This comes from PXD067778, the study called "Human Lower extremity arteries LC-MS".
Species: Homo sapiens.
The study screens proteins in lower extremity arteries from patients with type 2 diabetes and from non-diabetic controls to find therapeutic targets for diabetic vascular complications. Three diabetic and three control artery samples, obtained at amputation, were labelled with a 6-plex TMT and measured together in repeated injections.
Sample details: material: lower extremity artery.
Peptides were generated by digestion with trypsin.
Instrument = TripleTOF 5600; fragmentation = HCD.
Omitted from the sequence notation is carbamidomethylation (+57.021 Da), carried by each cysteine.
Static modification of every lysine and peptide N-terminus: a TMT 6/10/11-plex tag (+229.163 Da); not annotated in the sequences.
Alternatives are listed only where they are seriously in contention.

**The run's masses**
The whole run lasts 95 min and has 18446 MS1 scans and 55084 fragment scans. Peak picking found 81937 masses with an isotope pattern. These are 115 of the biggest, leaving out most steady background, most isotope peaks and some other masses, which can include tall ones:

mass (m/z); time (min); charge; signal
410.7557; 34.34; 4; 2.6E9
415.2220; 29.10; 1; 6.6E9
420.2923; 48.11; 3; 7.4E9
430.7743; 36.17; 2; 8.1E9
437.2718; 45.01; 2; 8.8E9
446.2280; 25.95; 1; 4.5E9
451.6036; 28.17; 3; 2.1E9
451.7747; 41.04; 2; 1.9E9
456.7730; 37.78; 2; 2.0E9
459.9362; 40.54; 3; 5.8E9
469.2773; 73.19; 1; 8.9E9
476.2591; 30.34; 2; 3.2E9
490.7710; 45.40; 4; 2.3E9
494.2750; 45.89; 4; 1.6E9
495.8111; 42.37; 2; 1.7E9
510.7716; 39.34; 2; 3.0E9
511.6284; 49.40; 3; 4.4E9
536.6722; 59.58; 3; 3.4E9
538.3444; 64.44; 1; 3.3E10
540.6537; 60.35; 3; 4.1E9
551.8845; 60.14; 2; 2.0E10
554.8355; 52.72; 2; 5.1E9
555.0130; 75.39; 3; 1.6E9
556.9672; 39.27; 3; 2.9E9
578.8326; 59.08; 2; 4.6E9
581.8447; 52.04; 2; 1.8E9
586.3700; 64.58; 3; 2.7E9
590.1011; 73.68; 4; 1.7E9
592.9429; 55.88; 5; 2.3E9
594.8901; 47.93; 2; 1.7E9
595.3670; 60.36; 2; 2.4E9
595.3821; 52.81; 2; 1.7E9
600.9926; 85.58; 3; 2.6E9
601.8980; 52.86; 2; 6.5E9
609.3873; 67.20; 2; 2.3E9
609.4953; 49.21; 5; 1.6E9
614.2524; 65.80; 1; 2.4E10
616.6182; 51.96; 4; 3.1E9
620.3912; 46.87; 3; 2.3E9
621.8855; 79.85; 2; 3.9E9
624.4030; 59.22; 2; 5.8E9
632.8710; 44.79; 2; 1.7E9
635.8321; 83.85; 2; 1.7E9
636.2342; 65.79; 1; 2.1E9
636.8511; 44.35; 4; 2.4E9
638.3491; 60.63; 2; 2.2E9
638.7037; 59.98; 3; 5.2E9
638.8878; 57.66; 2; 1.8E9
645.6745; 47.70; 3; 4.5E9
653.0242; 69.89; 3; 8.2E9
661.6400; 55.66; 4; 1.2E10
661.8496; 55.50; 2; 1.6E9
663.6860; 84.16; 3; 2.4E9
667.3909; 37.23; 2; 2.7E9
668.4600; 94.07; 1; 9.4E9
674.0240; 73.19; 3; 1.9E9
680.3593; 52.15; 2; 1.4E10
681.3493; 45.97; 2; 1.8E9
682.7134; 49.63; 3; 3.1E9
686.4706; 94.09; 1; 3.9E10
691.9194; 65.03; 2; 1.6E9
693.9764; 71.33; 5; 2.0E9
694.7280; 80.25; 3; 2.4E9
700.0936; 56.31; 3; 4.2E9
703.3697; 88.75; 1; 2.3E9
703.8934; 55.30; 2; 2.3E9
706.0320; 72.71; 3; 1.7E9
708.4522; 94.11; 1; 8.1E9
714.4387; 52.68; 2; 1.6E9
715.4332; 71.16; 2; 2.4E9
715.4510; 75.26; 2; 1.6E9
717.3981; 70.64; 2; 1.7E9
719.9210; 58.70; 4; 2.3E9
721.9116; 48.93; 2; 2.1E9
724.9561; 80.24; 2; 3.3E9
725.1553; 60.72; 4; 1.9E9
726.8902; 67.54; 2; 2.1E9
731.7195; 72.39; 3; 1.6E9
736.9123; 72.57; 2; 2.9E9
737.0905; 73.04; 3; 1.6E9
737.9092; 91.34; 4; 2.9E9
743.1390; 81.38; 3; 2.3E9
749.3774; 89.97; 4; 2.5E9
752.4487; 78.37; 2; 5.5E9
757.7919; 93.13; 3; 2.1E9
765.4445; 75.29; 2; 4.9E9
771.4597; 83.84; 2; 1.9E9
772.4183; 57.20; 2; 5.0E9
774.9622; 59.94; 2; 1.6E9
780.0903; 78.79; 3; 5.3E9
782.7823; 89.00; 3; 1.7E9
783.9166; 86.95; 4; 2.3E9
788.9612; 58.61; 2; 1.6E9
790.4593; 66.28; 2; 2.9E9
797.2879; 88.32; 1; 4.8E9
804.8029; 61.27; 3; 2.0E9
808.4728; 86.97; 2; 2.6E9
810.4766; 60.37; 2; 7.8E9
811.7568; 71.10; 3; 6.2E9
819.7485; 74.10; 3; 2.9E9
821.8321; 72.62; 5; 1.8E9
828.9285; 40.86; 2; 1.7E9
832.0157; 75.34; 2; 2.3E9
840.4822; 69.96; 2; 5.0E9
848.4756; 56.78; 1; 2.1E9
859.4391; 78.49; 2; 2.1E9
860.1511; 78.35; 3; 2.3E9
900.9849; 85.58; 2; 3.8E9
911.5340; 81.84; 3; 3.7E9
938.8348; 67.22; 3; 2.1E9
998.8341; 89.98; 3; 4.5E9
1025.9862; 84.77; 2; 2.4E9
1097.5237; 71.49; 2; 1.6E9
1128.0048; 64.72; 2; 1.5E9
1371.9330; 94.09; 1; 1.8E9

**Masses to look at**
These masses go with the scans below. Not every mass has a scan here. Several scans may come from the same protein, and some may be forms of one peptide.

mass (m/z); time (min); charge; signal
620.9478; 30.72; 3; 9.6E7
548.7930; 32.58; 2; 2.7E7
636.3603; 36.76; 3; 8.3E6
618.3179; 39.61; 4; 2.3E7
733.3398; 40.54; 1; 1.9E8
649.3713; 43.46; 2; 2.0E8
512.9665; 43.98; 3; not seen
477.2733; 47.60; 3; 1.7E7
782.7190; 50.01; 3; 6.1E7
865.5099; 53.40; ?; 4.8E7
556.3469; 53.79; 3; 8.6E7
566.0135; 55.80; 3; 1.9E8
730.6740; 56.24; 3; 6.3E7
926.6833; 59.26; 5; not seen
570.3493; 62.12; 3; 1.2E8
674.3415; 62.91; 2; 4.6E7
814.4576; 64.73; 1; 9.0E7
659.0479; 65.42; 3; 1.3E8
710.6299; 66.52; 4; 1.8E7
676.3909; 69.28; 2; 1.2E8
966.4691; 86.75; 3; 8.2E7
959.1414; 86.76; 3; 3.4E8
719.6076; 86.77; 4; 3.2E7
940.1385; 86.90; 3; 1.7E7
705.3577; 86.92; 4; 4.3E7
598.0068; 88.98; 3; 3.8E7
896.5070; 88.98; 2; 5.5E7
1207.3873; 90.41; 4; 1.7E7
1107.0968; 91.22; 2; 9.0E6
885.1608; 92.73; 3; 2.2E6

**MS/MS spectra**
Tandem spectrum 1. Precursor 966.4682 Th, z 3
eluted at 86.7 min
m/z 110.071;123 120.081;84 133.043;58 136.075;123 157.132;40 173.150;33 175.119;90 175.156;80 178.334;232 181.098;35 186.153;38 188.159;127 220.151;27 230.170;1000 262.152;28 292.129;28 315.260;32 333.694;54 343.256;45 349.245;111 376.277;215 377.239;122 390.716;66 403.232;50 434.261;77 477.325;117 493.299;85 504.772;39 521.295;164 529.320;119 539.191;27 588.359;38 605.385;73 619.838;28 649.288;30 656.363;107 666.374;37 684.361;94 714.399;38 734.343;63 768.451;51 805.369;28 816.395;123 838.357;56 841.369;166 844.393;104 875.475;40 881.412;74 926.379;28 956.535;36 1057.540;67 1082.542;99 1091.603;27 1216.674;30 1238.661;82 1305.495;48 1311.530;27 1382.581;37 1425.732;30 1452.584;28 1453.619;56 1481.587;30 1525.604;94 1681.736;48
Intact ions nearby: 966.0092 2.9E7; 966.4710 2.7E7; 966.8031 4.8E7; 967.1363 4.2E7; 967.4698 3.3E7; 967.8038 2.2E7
Peak labels: {"y1": 376.277, "y2": 477.325, "y3": 605.385, "y4": 768.451, "y6": 956.535, "y8": 1216.674, "b1": 377.239, "b2": 434.261, "b3": 521.295, "b4": 684.361, "b5": 844.393, "b13": 1681.736, "y3-17": 588.359, "a1": 349.245, "a3": 493.299, "a4": 656.363, "a5": 816.395, "immonium F": 120.081, "immonium C(cam)": 133.043, "immonium Y": 136.075, "whole tag": 230.170}
Candidate: FGSYCPTTCGIADFLSTYQTK and a sodium ion in place of a proton (+21.982 Da), position not fixed by the fragments - 0.90
Protein: Fibrinogen gamma chain (FGG, P02679)

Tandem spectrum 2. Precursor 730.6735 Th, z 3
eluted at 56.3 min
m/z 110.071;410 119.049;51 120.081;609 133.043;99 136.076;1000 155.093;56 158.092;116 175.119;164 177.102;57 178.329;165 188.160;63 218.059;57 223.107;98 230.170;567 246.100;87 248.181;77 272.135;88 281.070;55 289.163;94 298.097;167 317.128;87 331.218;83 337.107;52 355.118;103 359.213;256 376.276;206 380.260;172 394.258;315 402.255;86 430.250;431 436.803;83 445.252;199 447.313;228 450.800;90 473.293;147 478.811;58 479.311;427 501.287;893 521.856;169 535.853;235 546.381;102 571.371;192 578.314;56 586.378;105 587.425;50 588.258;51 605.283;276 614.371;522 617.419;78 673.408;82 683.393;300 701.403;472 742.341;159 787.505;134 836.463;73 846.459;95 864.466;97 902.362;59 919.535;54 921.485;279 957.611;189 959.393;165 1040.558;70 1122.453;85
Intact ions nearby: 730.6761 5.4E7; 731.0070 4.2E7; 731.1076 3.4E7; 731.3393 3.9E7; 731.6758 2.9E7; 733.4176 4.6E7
Peak labels: {"y1": 175.119, "y3": 289.163, "y5": 445.252, "y6": 605.283, "y7": 742.341, "y9": 959.393, "y10": 1122.453, "b1": 359.213, "b2": 430.250, "b3": 501.287, "b4": 614.371, "b5": 701.403, "b6": 864.466, "b7": 921.485, "y1-17": 158.092, "y3-17": 272.135, "y6-17": 588.258, "b5-18": 683.393, "b6-18": 846.459, "a1": 331.218, "a2": 402.255, "a3": 473.293, "a4": 586.378, "a5": 673.408, "internal-GC": 218.059, "internal-CH": 298.097, "internal-CGV": 317.128, "internal-GCH": 355.118, "immonium H": 110.071, "immonium F": 120.081, "immonium C(cam)": 133.043, "immonium Y": 136.076, "whole tag": 230.170}
Candidate: EAALSYGFYGCHCGVGGR - 0.99
Protein: Phospholipase A2, membrane associated (PLA2G2A, P14555)
Likely also present: KAEIGIAMGSGTAVAK/3 at m/z 731.11, with y1 376.276, y2 447.313, y3 546.381, y4 617.419, b3 787.505, y8 919.535, b5 957.611

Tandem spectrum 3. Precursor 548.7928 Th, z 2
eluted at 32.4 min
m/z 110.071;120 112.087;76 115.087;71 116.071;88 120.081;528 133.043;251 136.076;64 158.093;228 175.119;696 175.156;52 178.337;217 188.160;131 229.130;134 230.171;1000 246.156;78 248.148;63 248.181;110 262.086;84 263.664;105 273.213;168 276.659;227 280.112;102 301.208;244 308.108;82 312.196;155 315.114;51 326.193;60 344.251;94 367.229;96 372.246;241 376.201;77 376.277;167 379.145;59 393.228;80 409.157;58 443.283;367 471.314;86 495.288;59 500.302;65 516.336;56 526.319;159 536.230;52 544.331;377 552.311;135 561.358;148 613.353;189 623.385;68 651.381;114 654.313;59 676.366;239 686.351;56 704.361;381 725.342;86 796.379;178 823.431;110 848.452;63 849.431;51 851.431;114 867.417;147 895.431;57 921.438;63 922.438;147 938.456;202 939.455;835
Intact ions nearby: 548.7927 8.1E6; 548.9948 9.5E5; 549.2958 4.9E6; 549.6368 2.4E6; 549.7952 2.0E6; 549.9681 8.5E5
Peak labels: {"y1": 175.119, "y2": 246.156, "y3": 393.228, "y6": 725.342, "y7": 796.379, "b1": 301.208, "b2": 372.246, "b3": 443.283, "b4": 544.331, "b5": 704.361, "b6": 851.431, "y1-17": 158.093, "y2-17": 229.130, "y3-17": 376.201, "y4-17": 536.230, "b4-18": 526.319, "b5-18": 686.351, "a1": 273.213, "a2": 344.251, "a4": 516.336, "a5": 676.366, "a6": 823.431, "internal-TC": 262.086, "internal-CF-28": 280.112, "internal-CF": 308.108, "internal-CFA": 379.145, "internal-TCF": 409.157, "immonium R-17": 112.087, "immonium F": 120.081, "immonium C(cam)": 133.043, "whole tag": 230.171}
Candidate: AAATCFAR - 0.99
Protein: Phospholipase A2, membrane associated (PLA2G2A, P14555)

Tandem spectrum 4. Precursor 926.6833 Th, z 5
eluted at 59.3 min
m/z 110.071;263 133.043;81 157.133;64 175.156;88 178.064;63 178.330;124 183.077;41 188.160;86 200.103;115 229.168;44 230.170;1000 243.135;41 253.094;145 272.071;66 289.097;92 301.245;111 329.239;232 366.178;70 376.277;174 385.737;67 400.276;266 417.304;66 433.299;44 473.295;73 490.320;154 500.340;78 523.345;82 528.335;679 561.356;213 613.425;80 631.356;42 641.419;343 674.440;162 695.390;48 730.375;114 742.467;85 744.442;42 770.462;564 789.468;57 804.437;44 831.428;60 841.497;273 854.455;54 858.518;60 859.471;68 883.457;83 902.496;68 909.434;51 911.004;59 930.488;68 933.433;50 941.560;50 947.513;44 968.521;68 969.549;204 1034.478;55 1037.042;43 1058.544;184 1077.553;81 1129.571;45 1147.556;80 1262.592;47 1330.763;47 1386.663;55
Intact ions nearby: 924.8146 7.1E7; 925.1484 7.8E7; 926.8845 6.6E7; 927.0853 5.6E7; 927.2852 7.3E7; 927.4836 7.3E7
Peak labels: {"y1": 376.277, "y2": 490.320, "y3": 561.356, "y4": 674.440, "y5": 789.468, "y7": 1077.553, "y11^2+": 854.455, "y12^2+": 911.004, "y13^2+": 968.521, "y14^2+": 1037.042, "b1": 329.239, "b2": 400.276, "b3": 528.335, "b4": 641.419, "b5": 770.462, "b6": 841.497, "b7": 969.549, "b14^2+": 1058.544, "y2-17": 473.295, "y12-17^2+": 902.496, "a1": 301.245, "a3": 500.340, "a4": 613.425, "a5": 742.467, "a7": 941.560, "internal-AQ": 200.103, "internal-LE": 243.135, "internal-HD": 253.094, "internal-QC": 289.097, "internal-IHD": 366.178, "internal-PCKD": 730.375, "internal-PCKDT": 831.428, "internal-PCKDTV": 930.488, "immonium H": 110.071, "immonium C(cam)": 133.043, "whole tag": 230.170}
Candidate: VAQLEAQCQEPCKDTVQIHDITGKDCQDIANK - 0.99
Protein: Fibrinogen gamma chain (FGG, P02679)

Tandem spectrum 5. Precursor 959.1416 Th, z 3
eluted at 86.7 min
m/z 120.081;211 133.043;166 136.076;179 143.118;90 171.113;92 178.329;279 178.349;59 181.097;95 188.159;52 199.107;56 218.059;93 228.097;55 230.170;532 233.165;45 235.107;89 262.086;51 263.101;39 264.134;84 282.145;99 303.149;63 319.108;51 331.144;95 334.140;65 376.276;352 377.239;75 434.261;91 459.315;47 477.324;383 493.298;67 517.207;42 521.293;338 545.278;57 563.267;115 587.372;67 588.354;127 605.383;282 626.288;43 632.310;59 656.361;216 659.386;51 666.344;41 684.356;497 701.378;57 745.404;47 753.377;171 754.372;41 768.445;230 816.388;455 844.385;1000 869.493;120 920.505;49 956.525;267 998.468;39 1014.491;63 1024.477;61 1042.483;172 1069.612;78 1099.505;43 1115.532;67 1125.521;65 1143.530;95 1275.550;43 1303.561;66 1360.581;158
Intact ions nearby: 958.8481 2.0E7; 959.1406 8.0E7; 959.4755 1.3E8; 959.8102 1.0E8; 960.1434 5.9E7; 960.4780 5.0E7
Compared with scan 1, the neutral mass is about 21.98 Da lighter. Recurring here: that scan's b3, b4, b5, y1, y2, y3, y4 and y6.
Peak labels: {"y1": 376.276, "y2": 477.324, "y3": 605.383, "y4": 768.445, "y5": 869.493, "y6": 956.525, "y7": 1069.612, "b1": 377.239, "b2": 434.261, "b3": 521.293, "b4": 684.356, "b5": 844.385, "b7": 1042.483, "b8": 1143.530, "b9": 1303.561, "b10": 1360.581, "y2-18": 459.315, "y3-18": 587.372, "y3-17": 588.354, "b7-18": 1024.477, "b8-18": 1125.521, "a3": 493.298, "a4": 656.361, "a5": 816.388, "a7": 1014.491, "a8": 1115.532, "internal-GI-28": 143.118, "internal-GI": 171.113, "internal-PT-18": 181.097, "internal-PT": 199.107, "internal-CG": 218.059, "internal-DF-28": 235.107, "internal-TC": 262.086, "internal-DF": 263.101, "internal-TCG": 319.108, "internal-CGI": 331.144, "internal-ADF": 334.140, "internal-PTTCG": 517.207, "immonium F": 120.081, "immonium C(cam)": 133.043, "immonium Y": 136.076, "whole tag": 230.170}
Candidate: FGSYCPTTCGIADFLSTYQTK - 0.99
Protein: Fibrinogen gamma chain (FGG, P02679)

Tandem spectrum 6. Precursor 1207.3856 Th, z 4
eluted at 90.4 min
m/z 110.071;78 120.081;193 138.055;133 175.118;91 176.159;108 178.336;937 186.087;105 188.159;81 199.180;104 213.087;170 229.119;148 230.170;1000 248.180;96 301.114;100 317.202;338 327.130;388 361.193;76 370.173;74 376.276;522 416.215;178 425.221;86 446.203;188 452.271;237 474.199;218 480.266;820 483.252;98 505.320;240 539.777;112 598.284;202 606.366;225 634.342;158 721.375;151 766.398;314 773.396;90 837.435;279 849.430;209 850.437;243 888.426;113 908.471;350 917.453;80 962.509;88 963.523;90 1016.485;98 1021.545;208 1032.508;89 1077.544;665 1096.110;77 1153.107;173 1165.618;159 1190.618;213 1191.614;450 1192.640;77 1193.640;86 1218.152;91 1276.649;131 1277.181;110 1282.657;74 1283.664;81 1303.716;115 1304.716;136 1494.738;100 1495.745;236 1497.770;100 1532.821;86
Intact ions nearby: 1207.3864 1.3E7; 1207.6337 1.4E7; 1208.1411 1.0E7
Peak labels: {"y1": 376.276, "y2": 505.320, "y3": 606.366, "y4": 766.398, "y5": 837.435, "y6": 908.471, "y7": 1021.545, "y9": 1282.657, "y11": 1494.738, "b1": 317.202, "b2": 480.266, "b4": 634.342, "b5": 721.375, "b6": 849.430, "b7": 962.509, "b8": 1077.544, "b9": 1190.618, "b10": 1303.716, "a2": 452.271, "internal-QG": 186.087, "internal-PD": 213.087, "internal-LD": 229.119, "internal-DQG": 301.114, "internal-PDN": 327.130, "internal-PGSQ": 370.173, "internal-PDNF": 474.199, "internal-PGSQLD": 598.284, "immonium F": 120.081, "whole tag": 230.170, "b6 iso1": 850.437, "b9 iso1": 1191.614, "y9 iso1": 1283.664, "b10 iso1": 1304.716, "y11 iso1": 1495.745}
Candidate: SYPGSQLDILIDQGKDDQFLLDGQLLPDNFIAACTEK at M+1 - 0.50 / SYPGSQLDILIDQ(+0.98)GKDDQFLLDGQLLPDNFIAACTEK - 0.25 / SYPGSQLDILIDQGKDDQFLLDGQLLPDN(+0.98)FIAACTEK - 0.15
Protein: S-formylglutathione hydrolase (ESD, P10768)

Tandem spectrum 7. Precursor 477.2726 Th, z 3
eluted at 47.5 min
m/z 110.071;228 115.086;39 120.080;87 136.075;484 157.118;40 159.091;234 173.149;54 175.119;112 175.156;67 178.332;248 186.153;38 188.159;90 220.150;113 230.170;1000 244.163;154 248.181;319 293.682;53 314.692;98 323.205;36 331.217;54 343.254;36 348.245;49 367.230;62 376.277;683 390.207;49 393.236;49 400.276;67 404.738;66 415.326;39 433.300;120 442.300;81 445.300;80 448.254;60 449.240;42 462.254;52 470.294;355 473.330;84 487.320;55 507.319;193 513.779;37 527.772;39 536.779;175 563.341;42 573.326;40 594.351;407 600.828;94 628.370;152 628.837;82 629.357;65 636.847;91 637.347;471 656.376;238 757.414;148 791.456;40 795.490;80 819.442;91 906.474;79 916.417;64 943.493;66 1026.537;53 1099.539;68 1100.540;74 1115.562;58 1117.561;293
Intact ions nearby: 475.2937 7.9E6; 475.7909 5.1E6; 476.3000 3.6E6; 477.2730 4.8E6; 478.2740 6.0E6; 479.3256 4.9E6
Peak labels: {"y1": 376.277, "y2": 507.319, "y3": 594.351, "y4": 757.414, "y5": 943.493, "b1": 331.217, "b2": 487.320, "b2^2+": 244.163, "b5^2+": 462.254, "b6^2+": 527.772, "b2-17": 470.294, "b3-17": 656.376, "b4-17": 819.442, "b5-17": 906.474, "immonium Y": 136.075, "immonium W": 159.091, "whole tag": 230.170}
Candidate: TRWYSMK - 0.99
Protein: Fibrinogen gamma chain (FGG, P02679)

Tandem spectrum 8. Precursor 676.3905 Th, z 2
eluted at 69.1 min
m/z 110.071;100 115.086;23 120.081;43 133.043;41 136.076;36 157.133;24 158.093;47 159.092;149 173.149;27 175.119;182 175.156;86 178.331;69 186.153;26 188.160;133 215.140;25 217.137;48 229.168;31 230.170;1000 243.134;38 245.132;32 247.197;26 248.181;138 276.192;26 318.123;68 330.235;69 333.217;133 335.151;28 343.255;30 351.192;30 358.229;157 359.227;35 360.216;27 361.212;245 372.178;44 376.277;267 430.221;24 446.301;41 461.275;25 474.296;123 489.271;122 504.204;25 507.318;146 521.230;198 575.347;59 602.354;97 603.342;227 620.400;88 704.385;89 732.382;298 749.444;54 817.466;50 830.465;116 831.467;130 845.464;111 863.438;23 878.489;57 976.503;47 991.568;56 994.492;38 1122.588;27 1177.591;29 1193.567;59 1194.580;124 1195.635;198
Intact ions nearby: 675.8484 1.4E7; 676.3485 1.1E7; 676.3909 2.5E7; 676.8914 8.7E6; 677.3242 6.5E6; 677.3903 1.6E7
Peak labels: {"y1": 376.277, "y2": 507.318, "y3": 620.400, "y4": 749.444, "y5": 878.489, "y6": 991.568, "b1": 361.212, "b2": 474.296, "b3": 603.342, "b4": 732.382, "b5": 845.464, "b6": 976.503, "a1": 333.217, "a2": 446.301, "a3": 575.347, "a4": 704.385, "a5": 817.466, "internal-LEE": 372.178, "whole tag": 230.170}
Candidate: MLEEIMK - 0.99
Protein: Fibrinogen gamma chain (FGG, P02679)

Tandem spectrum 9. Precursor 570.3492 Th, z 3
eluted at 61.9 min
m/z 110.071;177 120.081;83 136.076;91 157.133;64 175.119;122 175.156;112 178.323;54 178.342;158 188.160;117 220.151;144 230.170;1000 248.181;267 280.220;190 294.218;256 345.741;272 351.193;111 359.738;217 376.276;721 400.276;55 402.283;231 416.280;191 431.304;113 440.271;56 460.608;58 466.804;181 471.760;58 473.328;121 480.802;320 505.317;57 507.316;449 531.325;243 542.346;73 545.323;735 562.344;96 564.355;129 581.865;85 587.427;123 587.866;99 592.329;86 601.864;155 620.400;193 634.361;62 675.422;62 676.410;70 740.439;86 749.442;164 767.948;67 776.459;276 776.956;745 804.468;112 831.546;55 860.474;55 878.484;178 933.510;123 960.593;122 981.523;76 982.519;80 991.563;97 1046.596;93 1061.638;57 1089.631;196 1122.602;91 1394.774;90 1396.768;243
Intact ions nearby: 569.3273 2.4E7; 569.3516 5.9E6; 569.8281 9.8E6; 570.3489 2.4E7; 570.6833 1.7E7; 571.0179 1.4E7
Compared with scan 8, the neutral mass is about 357.26 Da heavier. Shared peaks include scan 8's y1, y2, y3, y4, y5 and y6. Moved by the same mass: that scan's b2 to 831.546 (b3 here), b3 to 960.593 (b4 here), b4 to 1089.631 (b5 here).
Peak labels: {"y1": 376.276, "y2": 507.316, "y3": 620.400, "y4": 749.442, "y5": 878.484, "y6": 991.563, "y7": 1122.602, "b1": 587.427, "b1^2+": 294.218, "b2^2+": 359.738, "b3": 831.546, "b3^2+": 416.280, "b4": 960.593, "b4^2+": 480.802, "b5": 1089.631, "b5^2+": 545.323, "b6^2+": 601.864, "y5-18": 860.474, "a5": 1061.638, "whole tag": 230.170}
Candidate: KMLEEIMK - 0.99
Protein: Fibrinogen gamma chain (FGG, P02679)

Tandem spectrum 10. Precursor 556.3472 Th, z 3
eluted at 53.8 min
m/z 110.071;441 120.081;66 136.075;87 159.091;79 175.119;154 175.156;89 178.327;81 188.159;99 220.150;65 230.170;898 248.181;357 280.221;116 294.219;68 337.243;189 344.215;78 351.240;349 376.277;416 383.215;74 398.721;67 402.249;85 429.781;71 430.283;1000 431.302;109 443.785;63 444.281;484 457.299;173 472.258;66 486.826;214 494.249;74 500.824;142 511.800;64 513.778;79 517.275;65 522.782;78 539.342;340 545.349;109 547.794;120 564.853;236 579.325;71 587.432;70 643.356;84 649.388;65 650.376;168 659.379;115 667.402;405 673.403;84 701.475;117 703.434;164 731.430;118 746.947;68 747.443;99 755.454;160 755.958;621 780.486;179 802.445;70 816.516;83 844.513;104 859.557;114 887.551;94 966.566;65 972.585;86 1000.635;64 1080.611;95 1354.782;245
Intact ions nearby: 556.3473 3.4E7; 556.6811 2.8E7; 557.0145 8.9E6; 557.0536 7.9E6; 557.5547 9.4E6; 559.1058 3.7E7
Peak labels: {"y1": 376.277, "y2": 539.342, "y3": 667.402, "y4": 780.486, "y5": 966.566, "y6": 1080.611, "b1": 587.432, "b1^2+": 294.219, "b2": 701.475, "b2^2+": 351.240, "b3": 887.551, "b3^2+": 444.281, "b4": 1000.635, "b4^2+": 500.824, "b5^2+": 564.853, "y3-18": 649.388, "y3-17": 650.376, "a3": 859.557, "immonium Y": 136.075, "immonium W": 159.091, "whole tag": 230.170}
Candidate: KNWIQYK - 0.99
Protein: Fibrinogen gamma chain (FGG, P02679)

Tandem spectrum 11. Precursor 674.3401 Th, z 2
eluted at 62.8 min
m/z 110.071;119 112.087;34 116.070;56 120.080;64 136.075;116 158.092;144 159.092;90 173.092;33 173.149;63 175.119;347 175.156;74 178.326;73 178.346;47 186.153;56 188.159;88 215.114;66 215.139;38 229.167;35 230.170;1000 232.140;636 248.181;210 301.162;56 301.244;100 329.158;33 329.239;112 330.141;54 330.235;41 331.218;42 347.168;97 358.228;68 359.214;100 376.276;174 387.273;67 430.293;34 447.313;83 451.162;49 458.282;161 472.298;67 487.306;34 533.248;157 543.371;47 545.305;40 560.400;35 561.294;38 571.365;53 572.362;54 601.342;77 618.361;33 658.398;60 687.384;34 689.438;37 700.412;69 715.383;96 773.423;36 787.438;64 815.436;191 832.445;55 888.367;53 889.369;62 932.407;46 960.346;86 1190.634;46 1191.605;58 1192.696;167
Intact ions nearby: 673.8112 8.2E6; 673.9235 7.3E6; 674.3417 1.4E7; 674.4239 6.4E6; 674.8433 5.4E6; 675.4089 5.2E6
Peak labels: {"y1": 175.119, "y2": 232.140, "y3": 347.168, "y4": 533.248, "b1": 329.239, "b2": 458.282, "b3": 571.365, "b4": 700.412, "b5": 815.436, "y1-17": 158.092, "y2-17": 215.114, "y3-18": 329.158, "y3-17": 330.141, "a1": 301.244, "a3": 543.371, "a5": 787.438, "immonium R-17": 112.087, "immonium W": 159.092, "whole tag": 230.170}
Candidate: VELEDWN(+0.98)GR - 0.99
Protein: Fibrinogen gamma chain (FGG, P02679)

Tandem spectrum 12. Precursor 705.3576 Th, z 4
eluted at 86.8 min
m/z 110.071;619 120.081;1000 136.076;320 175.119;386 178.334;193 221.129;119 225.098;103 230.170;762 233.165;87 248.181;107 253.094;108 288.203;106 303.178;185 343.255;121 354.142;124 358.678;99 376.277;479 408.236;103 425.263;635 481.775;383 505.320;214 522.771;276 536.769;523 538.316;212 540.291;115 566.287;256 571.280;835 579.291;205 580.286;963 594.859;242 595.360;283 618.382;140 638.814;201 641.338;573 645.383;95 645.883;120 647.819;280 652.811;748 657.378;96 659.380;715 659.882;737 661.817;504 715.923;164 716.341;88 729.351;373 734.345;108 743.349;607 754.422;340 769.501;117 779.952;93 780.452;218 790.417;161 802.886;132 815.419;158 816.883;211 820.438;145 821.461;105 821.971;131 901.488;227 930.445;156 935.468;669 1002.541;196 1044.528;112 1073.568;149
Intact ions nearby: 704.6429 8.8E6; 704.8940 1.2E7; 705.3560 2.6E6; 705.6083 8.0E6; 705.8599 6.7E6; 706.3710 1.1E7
Peak labels: {"y1": 175.119, "y2": 288.203, "y3": 425.263, "y4": 540.291, "y5": 641.338, "y6": 754.422, "y7": 901.488, "y8": 1002.541, "y9": 1073.568, "b1": 343.255, "b4": 657.378, "b5": 820.438, "b6": 935.468, "b7^2+": 536.769, "b8^2+": 580.286, "b9^2+": 661.817, "b10^2+": 743.349, "b11^2+": 816.883, "y3-17": 408.236, "b8-18^2+": 571.280, "b9-18^2+": 652.811, "b10-18^2+": 734.345, "internal-HS": 225.098, "internal-DH": 253.094, "internal-TDH": 354.142, "immonium H": 110.071, "immonium F": 120.081, "immonium Y": 136.076, "whole tag": 230.170}
Candidate: LQEGYDHSYYFIATFITDHIR - 0.99
Protein: S-formylglutathione hydrolase (ESD, P10768)

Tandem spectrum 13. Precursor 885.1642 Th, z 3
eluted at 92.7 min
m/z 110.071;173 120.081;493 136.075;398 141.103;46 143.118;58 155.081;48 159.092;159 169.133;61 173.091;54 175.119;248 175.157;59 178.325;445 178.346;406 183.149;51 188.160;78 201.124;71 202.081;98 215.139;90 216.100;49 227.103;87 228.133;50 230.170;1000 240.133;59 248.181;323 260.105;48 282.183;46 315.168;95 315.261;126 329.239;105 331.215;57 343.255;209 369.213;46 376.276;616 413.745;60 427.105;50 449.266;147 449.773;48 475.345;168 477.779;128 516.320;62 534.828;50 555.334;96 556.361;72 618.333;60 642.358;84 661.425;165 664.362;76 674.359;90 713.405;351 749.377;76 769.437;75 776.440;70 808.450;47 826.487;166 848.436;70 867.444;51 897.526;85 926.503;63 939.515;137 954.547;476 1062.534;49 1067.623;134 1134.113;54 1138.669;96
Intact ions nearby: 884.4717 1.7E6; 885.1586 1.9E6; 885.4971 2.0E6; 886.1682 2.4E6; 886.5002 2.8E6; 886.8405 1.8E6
Peak labels: {"y1": 376.276, "y2": 475.345, "y3": 661.425, "y3^2+": 331.215, "y5": 939.515, "b1": 343.255, "b3": 555.334, "b5": 713.405, "b6": 826.487, "b7": 897.526, "b8": 954.547, "b9": 1067.623, "b10": 1138.669, "a1": 315.261, "internal-SNL": 315.168, "immonium Y": 136.075, "immonium W": 159.092, "whole tag": 230.170}
Candidate: LPDSALAGLAYSNLVYDWVK - 0.99
Protein: Protein-cysteine N-palmitoyltransferase HHAT-like protein (HHATL, Q9HCP6)

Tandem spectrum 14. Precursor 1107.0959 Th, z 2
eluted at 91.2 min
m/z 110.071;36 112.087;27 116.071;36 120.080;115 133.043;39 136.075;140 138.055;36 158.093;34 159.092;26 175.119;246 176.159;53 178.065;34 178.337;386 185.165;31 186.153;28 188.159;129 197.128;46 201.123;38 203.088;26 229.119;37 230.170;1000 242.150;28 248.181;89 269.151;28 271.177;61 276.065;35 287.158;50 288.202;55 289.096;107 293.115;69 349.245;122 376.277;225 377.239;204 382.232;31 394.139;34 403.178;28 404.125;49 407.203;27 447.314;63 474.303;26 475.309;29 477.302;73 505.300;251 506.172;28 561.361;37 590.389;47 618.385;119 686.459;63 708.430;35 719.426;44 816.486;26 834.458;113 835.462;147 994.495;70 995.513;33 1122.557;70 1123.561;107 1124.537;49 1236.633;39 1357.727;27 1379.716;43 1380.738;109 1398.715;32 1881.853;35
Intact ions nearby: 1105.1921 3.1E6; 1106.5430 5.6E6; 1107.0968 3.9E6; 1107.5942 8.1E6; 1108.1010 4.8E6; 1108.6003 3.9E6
Peak labels: {"y1": 175.119, "y2": 288.202, "y4": 474.303, "y6": 686.459, "y11": 1379.716, "b1": 377.239, "b2": 505.300, "b3": 618.385, "b4": 719.426, "b5": 834.458, "b6": 994.495, "b7": 1122.557, "b9": 1398.715, "y1-17": 158.093, "y2-17": 271.177, "a1": 349.245, "a2": 477.302, "a3": 590.389, "internal-DCQ": 404.125, "immonium R-17": 112.087, "immonium F": 120.080, "immonium C(cam)": 133.043, "immonium Y": 136.075, "whole tag": 230.170}
Candidate: FQLTDCQIYEVLSVIR - 0.99
Protein: Dihydropyrimidinase-related protein 2 (DPYSL2, Q16555)

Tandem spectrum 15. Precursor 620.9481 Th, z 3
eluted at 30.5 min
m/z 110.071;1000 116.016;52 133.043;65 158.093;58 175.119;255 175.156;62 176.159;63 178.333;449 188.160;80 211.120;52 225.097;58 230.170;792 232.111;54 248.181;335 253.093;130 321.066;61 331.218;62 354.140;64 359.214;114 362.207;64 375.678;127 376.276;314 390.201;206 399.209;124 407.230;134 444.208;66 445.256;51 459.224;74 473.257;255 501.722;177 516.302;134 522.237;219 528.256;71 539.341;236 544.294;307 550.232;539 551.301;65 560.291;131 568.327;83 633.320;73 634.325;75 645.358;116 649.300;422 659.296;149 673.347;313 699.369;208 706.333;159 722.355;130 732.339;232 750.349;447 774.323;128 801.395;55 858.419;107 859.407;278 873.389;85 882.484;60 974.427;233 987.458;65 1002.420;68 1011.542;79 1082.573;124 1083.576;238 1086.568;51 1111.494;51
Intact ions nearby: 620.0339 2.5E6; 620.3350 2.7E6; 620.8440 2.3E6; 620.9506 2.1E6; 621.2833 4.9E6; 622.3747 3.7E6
Peak labels: {"y1": 376.276, "y2": 539.341, "y3": 699.369, "y4": 859.407, "y5": 974.427, "y6": 1111.494, "b1": 390.201, "b2": 550.232, "b3": 649.300, "b4": 750.349, "b5^2+": 444.208, "b6^2+": 501.722, "b4-18": 732.339, "a1": 362.207, "a2": 522.237, "a4": 722.355, "internal-HD-28": 225.097, "internal-HD": 253.093, "internal-CC": 321.066, "internal-THD": 354.140, "immonium H": 110.071, "immonium C(cam)": 133.043, "whole tag": 230.170}
Candidate: CCVTHDCCYK - 0.99
Protein: Phospholipase A2, membrane associated (PLA2G2A, P14555)
Likely also present: ENAEQGEVDMESHR/3 at m/z 620.62, with y1 175.119, y3 399.209, b2 473.257, y4 528.256, b3 544.294, y5 659.296, y6 774.323, b5 801.395, b6 858.419, y7 873.389, b7 987.458

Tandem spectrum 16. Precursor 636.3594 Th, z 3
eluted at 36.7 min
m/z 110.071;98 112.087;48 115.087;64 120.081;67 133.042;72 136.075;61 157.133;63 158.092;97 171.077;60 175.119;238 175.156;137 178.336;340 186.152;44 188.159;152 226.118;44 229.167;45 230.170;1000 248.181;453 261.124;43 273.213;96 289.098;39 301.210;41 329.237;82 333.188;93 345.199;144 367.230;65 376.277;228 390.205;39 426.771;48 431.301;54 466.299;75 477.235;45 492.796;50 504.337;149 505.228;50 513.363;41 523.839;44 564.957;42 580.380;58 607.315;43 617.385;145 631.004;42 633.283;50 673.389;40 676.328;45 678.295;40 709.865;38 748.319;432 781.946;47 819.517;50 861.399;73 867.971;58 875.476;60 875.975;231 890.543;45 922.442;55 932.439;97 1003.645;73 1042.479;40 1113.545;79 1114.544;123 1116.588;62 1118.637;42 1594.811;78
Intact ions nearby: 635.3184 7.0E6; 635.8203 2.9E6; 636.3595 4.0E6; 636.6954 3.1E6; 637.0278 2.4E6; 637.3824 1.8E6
Peak labels: {"y1": 376.277, "y3": 504.337, "y4^2+": 431.301, "y6^2+": 523.839, "y7^2+": 580.380, "y10^2+": 781.946, "b1": 345.199, "b2": 505.228, "b3": 633.283, "b4": 748.319, "b5": 861.399, "b6": 932.439, "a2": 477.235, "immonium C(cam)": 133.042, "whole tag": 230.170}
Candidate: DCQDIANKGAK - 0.99
Protein: Fibrinogen gamma chain (FGG, P02679)

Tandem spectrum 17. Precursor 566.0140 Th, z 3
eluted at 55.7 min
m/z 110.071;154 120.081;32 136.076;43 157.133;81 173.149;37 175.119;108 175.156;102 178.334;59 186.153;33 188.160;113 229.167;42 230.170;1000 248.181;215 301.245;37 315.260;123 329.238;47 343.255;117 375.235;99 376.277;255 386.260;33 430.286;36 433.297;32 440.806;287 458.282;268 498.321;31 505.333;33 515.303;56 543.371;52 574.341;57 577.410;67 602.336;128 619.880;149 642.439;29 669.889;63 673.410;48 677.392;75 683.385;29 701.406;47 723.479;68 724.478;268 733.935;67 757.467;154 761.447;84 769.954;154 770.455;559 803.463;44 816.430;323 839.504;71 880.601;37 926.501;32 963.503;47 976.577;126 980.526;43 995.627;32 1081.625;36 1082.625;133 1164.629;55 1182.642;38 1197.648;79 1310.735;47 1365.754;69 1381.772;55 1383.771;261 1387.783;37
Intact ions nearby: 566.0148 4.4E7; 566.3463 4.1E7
Peak labels: {"y1": 376.277, "y3": 880.601, "y3^2+": 440.806, "y4": 995.627, "y4^2+": 498.321, "y7^2+": 619.880, "y8^2+": 677.392, "b1": 343.255, "b2": 458.282, "b3": 515.303, "b4": 602.336, "b5": 701.406, "b6": 816.430, "b7": 963.503, "a1": 315.260, "a2": 430.286, "a4": 574.341, "a5": 673.410, "immonium F": 120.081, "whole tag": 230.170}
Candidate: LDGSVDFKK - 0.99
Protein: Fibrinogen gamma chain (FGG, P02679)

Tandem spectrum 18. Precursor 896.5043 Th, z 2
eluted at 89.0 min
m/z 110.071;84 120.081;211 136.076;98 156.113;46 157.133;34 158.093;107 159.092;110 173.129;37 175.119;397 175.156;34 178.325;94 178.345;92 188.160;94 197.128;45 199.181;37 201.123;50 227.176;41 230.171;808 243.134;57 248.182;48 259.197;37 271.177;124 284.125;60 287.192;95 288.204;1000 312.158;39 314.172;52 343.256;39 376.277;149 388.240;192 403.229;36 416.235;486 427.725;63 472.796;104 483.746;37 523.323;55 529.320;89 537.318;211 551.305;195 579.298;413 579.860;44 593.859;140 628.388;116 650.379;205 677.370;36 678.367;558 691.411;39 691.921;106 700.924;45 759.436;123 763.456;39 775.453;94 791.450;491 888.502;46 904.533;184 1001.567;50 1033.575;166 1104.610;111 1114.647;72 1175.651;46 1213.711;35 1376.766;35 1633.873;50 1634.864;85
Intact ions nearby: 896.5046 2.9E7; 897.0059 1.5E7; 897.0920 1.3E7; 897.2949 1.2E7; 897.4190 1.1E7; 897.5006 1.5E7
Peak labels: {"y1": 175.119, "y2": 288.204, "y3": 403.229, "y7": 759.436, "y9": 1001.567, "y10": 1114.647, "y11": 1213.711, "y12": 1376.766, "b1": 287.192, "b2": 416.235, "b3": 579.298, "b4": 678.367, "b5": 791.450, "b6": 904.533, "b7": 1033.575, "b8": 1104.610, "b9": 1175.651, "y1-17": 158.093, "y2-17": 271.177, "a1": 259.197, "a2": 388.240, "a3": 551.305, "a5": 763.456, "internal-LL-28": 199.181, "internal-LL": 227.176, "internal-LE": 243.134, "internal-LEA": 314.172, "immonium Y": 136.076, "whole tag": 230.171}
Candidate: GEYVLLEAALTDLR - 0.99
Protein: Sushi domain-containing protein 2 (SUSD2, Q9UGT4)

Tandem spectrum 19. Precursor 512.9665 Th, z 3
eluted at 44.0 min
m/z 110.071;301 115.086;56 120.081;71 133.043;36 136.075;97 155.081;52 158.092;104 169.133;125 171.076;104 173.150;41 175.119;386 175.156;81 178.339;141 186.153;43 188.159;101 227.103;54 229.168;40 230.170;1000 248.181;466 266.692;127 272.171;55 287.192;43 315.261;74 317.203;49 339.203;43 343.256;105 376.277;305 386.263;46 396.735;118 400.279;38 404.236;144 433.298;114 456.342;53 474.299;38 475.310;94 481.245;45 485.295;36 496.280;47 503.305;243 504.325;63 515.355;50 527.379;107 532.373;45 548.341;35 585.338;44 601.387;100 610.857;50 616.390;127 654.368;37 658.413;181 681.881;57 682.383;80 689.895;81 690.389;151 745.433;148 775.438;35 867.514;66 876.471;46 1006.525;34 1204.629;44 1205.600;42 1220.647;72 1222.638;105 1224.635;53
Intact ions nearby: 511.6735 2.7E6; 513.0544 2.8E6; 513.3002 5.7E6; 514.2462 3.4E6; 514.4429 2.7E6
Peak labels: {"y1": 175.119, "y2": 532.373, "y2^2+": 266.692, "y4^2+": 396.735, "y8^2+": 610.857, "b1": 317.203, "b2": 404.236, "b3": 503.305, "b4": 616.390, "b5": 745.433, "b6": 876.471, "b8^2+": 681.881, "y1-17": 158.092, "y2-17": 515.355, "y4-17": 775.438, "b3-18": 485.295, "a3": 475.310, "whole tag": 230.170, "b8^2+ iso1": 682.383}
Candidate: SSVLEMEKR - 0.99
Protein: Protein phosphatase 1 regulatory subunit 12B (PPP1R12B, O60237)

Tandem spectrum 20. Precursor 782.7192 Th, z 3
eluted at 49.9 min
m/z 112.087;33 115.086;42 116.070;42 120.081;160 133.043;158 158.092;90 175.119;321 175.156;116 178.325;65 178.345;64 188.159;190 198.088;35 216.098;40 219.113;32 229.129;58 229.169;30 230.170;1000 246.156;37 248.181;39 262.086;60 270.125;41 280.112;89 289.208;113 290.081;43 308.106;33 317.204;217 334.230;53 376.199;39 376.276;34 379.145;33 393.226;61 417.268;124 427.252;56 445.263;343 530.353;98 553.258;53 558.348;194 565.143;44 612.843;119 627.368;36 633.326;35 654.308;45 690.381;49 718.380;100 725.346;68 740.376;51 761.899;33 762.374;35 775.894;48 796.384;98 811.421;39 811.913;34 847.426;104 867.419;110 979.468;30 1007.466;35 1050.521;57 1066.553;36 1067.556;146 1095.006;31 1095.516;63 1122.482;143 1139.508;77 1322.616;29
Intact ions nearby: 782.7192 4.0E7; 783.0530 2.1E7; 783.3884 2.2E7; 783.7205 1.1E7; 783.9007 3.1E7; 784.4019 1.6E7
Compared with scan 3, the neutral mass is about 1249.56 Da heavier. Recurring here: that scan's y1, y2, y3, y6 and y7.
Peak labels: {"y1": 175.119, "y2": 246.156, "y3": 393.226, "y4": 553.258, "y5": 654.308, "y6": 725.346, "y7": 796.384, "y8": 867.419, "y9^2+": 612.843, "b1": 317.204, "b2": 445.263, "b3": 558.348, "b4": 718.380, "b5": 847.426, "b7": 1122.482, "b8^2+": 740.376, "b9^2+": 775.894, "b10^2+": 811.421, "y1-17": 158.092, "y2-17": 229.129, "y3-17": 376.199, "b2-18": 427.252, "a1": 289.208, "a2": 417.268, "a3": 530.353, "a4": 690.381, "internal-FA": 219.113, "internal-TC": 262.086, "internal-CF-28": 280.112, "internal-CE": 290.081, "internal-CF": 308.106, "internal-CFA": 379.145, "internal-CECD": 565.143, "internal-CDK": 633.326, "internal-ECDK": 762.374, "immonium R-17": 112.087, "immonium F": 120.081, "immonium C(cam)": 133.043, "whole tag": 230.170}
Candidate: SQLCECDKAAATCFAR - 0.99
Protein: Phospholipase A2, membrane associated (PLA2G2A, P14555)

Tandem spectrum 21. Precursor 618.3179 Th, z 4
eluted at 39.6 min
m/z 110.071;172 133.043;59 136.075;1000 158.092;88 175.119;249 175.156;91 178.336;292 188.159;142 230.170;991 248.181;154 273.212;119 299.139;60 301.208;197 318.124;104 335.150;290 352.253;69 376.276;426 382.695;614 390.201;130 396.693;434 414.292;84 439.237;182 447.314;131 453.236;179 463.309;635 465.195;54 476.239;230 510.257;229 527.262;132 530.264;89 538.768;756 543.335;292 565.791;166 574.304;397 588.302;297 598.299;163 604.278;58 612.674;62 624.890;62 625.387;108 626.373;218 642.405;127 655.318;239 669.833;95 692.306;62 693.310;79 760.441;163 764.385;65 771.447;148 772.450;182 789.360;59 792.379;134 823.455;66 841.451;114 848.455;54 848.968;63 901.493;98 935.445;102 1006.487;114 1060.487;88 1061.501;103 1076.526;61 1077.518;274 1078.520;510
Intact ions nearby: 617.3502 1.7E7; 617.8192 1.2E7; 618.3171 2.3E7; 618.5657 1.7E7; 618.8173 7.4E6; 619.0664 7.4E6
Peak labels: {"y1": 376.276, "y2": 463.309, "y3": 626.373, "b1": 390.201, "b2": 527.262, "b3": 598.299, "b4": 655.318, "b5": 792.379, "b5^2+": 396.693, "b6^2+": 453.236, "b7^2+": 510.257, "b8": 1076.526, "b8^2+": 538.768, "b9^2+": 588.302, "b10^2+": 669.833, "y6-18": 823.455, "a5": 764.385, "immonium H": 110.071, "immonium C(cam)": 133.043, "immonium Y": 136.075, "whole tag": 230.170}
Candidate: CHAGHLNGVYYQGGTYSK - 0.90
Protein: Fibrinogen gamma chain (FGG, P02679)
Likely also present: ALEVEECR/2 at m/z 617.82, with y1 175.119, y2 335.150, b2 414.292, b3 543.335, b4 642.405, y5 692.306, b5 771.447

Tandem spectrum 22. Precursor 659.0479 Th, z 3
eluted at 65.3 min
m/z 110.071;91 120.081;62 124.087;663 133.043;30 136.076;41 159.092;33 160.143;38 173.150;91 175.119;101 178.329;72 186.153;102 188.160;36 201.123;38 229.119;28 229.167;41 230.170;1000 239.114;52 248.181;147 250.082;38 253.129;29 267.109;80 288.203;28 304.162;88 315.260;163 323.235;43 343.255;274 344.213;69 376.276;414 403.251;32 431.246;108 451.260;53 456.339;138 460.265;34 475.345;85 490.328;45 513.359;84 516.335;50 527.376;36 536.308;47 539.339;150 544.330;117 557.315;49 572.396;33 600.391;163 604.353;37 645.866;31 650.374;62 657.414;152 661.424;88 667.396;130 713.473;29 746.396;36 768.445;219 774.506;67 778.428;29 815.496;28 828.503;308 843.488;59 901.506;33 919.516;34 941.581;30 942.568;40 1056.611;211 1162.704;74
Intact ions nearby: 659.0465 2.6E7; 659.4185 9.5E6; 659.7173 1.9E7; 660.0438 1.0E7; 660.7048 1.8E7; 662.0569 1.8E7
Peak labels: {"y1": 376.276, "y2": 539.339, "y3": 667.396, "y4": 768.445, "b1": 343.255, "b2": 456.339, "b3": 513.359, "b4": 600.391, "b5": 713.473, "b9^2+": 604.353, "y3-17": 650.374, "b10-18^2+": 645.866, "a1": 315.260, "a4": 572.396, "immonium H": 110.071, "immonium Y": 136.076, "whole tag": 230.170}
Candidate: LLGSIEIDHTQYK - 0.99
Protein: Myosin-4 (MYH4, Q9Y623)

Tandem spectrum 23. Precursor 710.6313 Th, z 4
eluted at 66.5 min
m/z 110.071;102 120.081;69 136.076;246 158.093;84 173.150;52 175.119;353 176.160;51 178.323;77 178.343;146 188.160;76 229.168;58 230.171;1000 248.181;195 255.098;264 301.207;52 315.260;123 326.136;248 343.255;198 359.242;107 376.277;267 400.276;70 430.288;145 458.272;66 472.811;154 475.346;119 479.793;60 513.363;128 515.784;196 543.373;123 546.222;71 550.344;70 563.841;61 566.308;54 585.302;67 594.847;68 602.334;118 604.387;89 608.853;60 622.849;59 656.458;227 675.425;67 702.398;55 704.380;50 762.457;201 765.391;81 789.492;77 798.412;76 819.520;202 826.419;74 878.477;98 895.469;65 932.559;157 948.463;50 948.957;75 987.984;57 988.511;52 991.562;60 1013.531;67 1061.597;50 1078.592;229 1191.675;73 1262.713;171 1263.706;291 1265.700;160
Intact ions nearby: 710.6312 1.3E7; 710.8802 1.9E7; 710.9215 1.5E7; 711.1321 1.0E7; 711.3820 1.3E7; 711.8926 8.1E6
Peak labels: {"y1": 175.119, "y3": 359.242, "y6^2+": 472.811, "y8^2+": 594.847, "y11^2+": 798.412, "b1": 343.255, "b2": 400.276, "b3": 513.363, "b6^2+": 458.272, "b7^2+": 515.784, "b8^2+": 566.308, "b9^2+": 622.849, "b10^2+": 704.380, "b12^2+": 826.419, "b14^2+": 948.463, "y1-17": 158.093, "b7-17": 1013.531, "a1": 315.260, "immonium Y": 136.076, "whole tag": 230.171, "b14^2+ iso1": 948.957}
Candidate: LGLMRDDTIYEDEDVKEAIR - 0.99
Protein: Cytochrome b-c1 complex subunit 7 (UQCRB, P14927)
Likely also present: LSILYPATTGR/2 at m/z 710.92, with b2 430.288, b3 543.373, b4 656.458, y7 765.391, b5 819.520, y8 878.477, y9 991.562, y10 1078.592

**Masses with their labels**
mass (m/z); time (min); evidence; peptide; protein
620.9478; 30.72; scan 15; CCVTHDCCYK; PLA2G2A
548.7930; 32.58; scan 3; AAATCFAR; PLA2G2A
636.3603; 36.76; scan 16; DCQDIANKGAK; FGG
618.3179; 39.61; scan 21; CHAGHLNGVYYQGGTYSK; FGG
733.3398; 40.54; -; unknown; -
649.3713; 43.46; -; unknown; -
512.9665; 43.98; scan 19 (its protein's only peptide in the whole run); SSVLEMEKR; PPP1R12B (rests on one peptide)
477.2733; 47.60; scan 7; TRWYSMK; FGG
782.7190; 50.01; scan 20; SQLCECDKAAATCFAR; PLA2G2A
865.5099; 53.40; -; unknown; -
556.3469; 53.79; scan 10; KNWIQYK; FGG
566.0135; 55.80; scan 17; LDGSVDFKK; FGG
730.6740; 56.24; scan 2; EAALSYGFYGCHCGVGGR; PLA2G2A
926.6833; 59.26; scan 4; VAQLEAQCQEPCKDTVQIHDITGKDCQDIANK; FGG
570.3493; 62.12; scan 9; KMLEEIMK; FGG
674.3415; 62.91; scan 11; VELEDWN(+0.98)GR; FGG
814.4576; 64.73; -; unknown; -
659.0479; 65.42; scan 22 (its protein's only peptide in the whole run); LLGSIEIDHTQYK; MYH4 (rests on one peptide)
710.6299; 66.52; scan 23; LGLMRDDTIYEDEDVKEAIR; UQCRB
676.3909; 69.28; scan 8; MLEEIMK; FGG
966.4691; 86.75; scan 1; FGSYCPTTCGIADFLSTYQTK and a sodium ion in place of a proton (+21.982 Da), position not fixed by the fragments; FGG
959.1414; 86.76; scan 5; FGSYCPTTCGIADFLSTYQTK; FGG
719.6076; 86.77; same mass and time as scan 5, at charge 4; FGSYCPTTCGIADFLSTYQTK; FGG
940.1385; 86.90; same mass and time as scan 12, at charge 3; LQEGYDHSYYFIATFITDHIR; ESD
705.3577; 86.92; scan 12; LQEGYDHSYYFIATFITDHIR; ESD
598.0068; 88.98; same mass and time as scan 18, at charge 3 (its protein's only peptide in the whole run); GEYVLLEAALTDLR; SUSD2 (rests on one peptide)
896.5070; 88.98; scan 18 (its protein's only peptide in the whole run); GEYVLLEAALTDLR; SUSD2 (rests on one peptide)
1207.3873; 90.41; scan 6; SYPGSQLDILIDQGKDDQFLLDGQLLPDNFIAACTEK at M+1 (uncertain); ESD
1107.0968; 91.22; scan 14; FQLTDCQIYEVLSVIR; DPYSL2
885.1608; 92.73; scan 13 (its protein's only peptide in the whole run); LPDSALAGLAYSNLVYDWVK; HHATL (rests on one peptide)

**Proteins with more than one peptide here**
- Scans 1, 4, 5, 7, 8, 9, 10, 11, 16, 17 and 21: 10 peptides of Fibrinogen gamma chain (FGG, P02679). These scans cover residues 41-61, 114-121, 154-188, 224-238, 274-282, 365-382 and 400-406 of its 453 residues.
- Scans 2, 3, 15 and 20: 4 peptides of Phospholipase A2, membrane associated (PLA2G2A, P14555). These scans cover residues 36-53, 63-72 and 105-120 of its 144 residues.
- Scans 6 and 12: 2 peptides of S-formylglutathione hydrolase (ESD, P10768). These scans cover residues 210-246 and 254-274 of its 282 residues.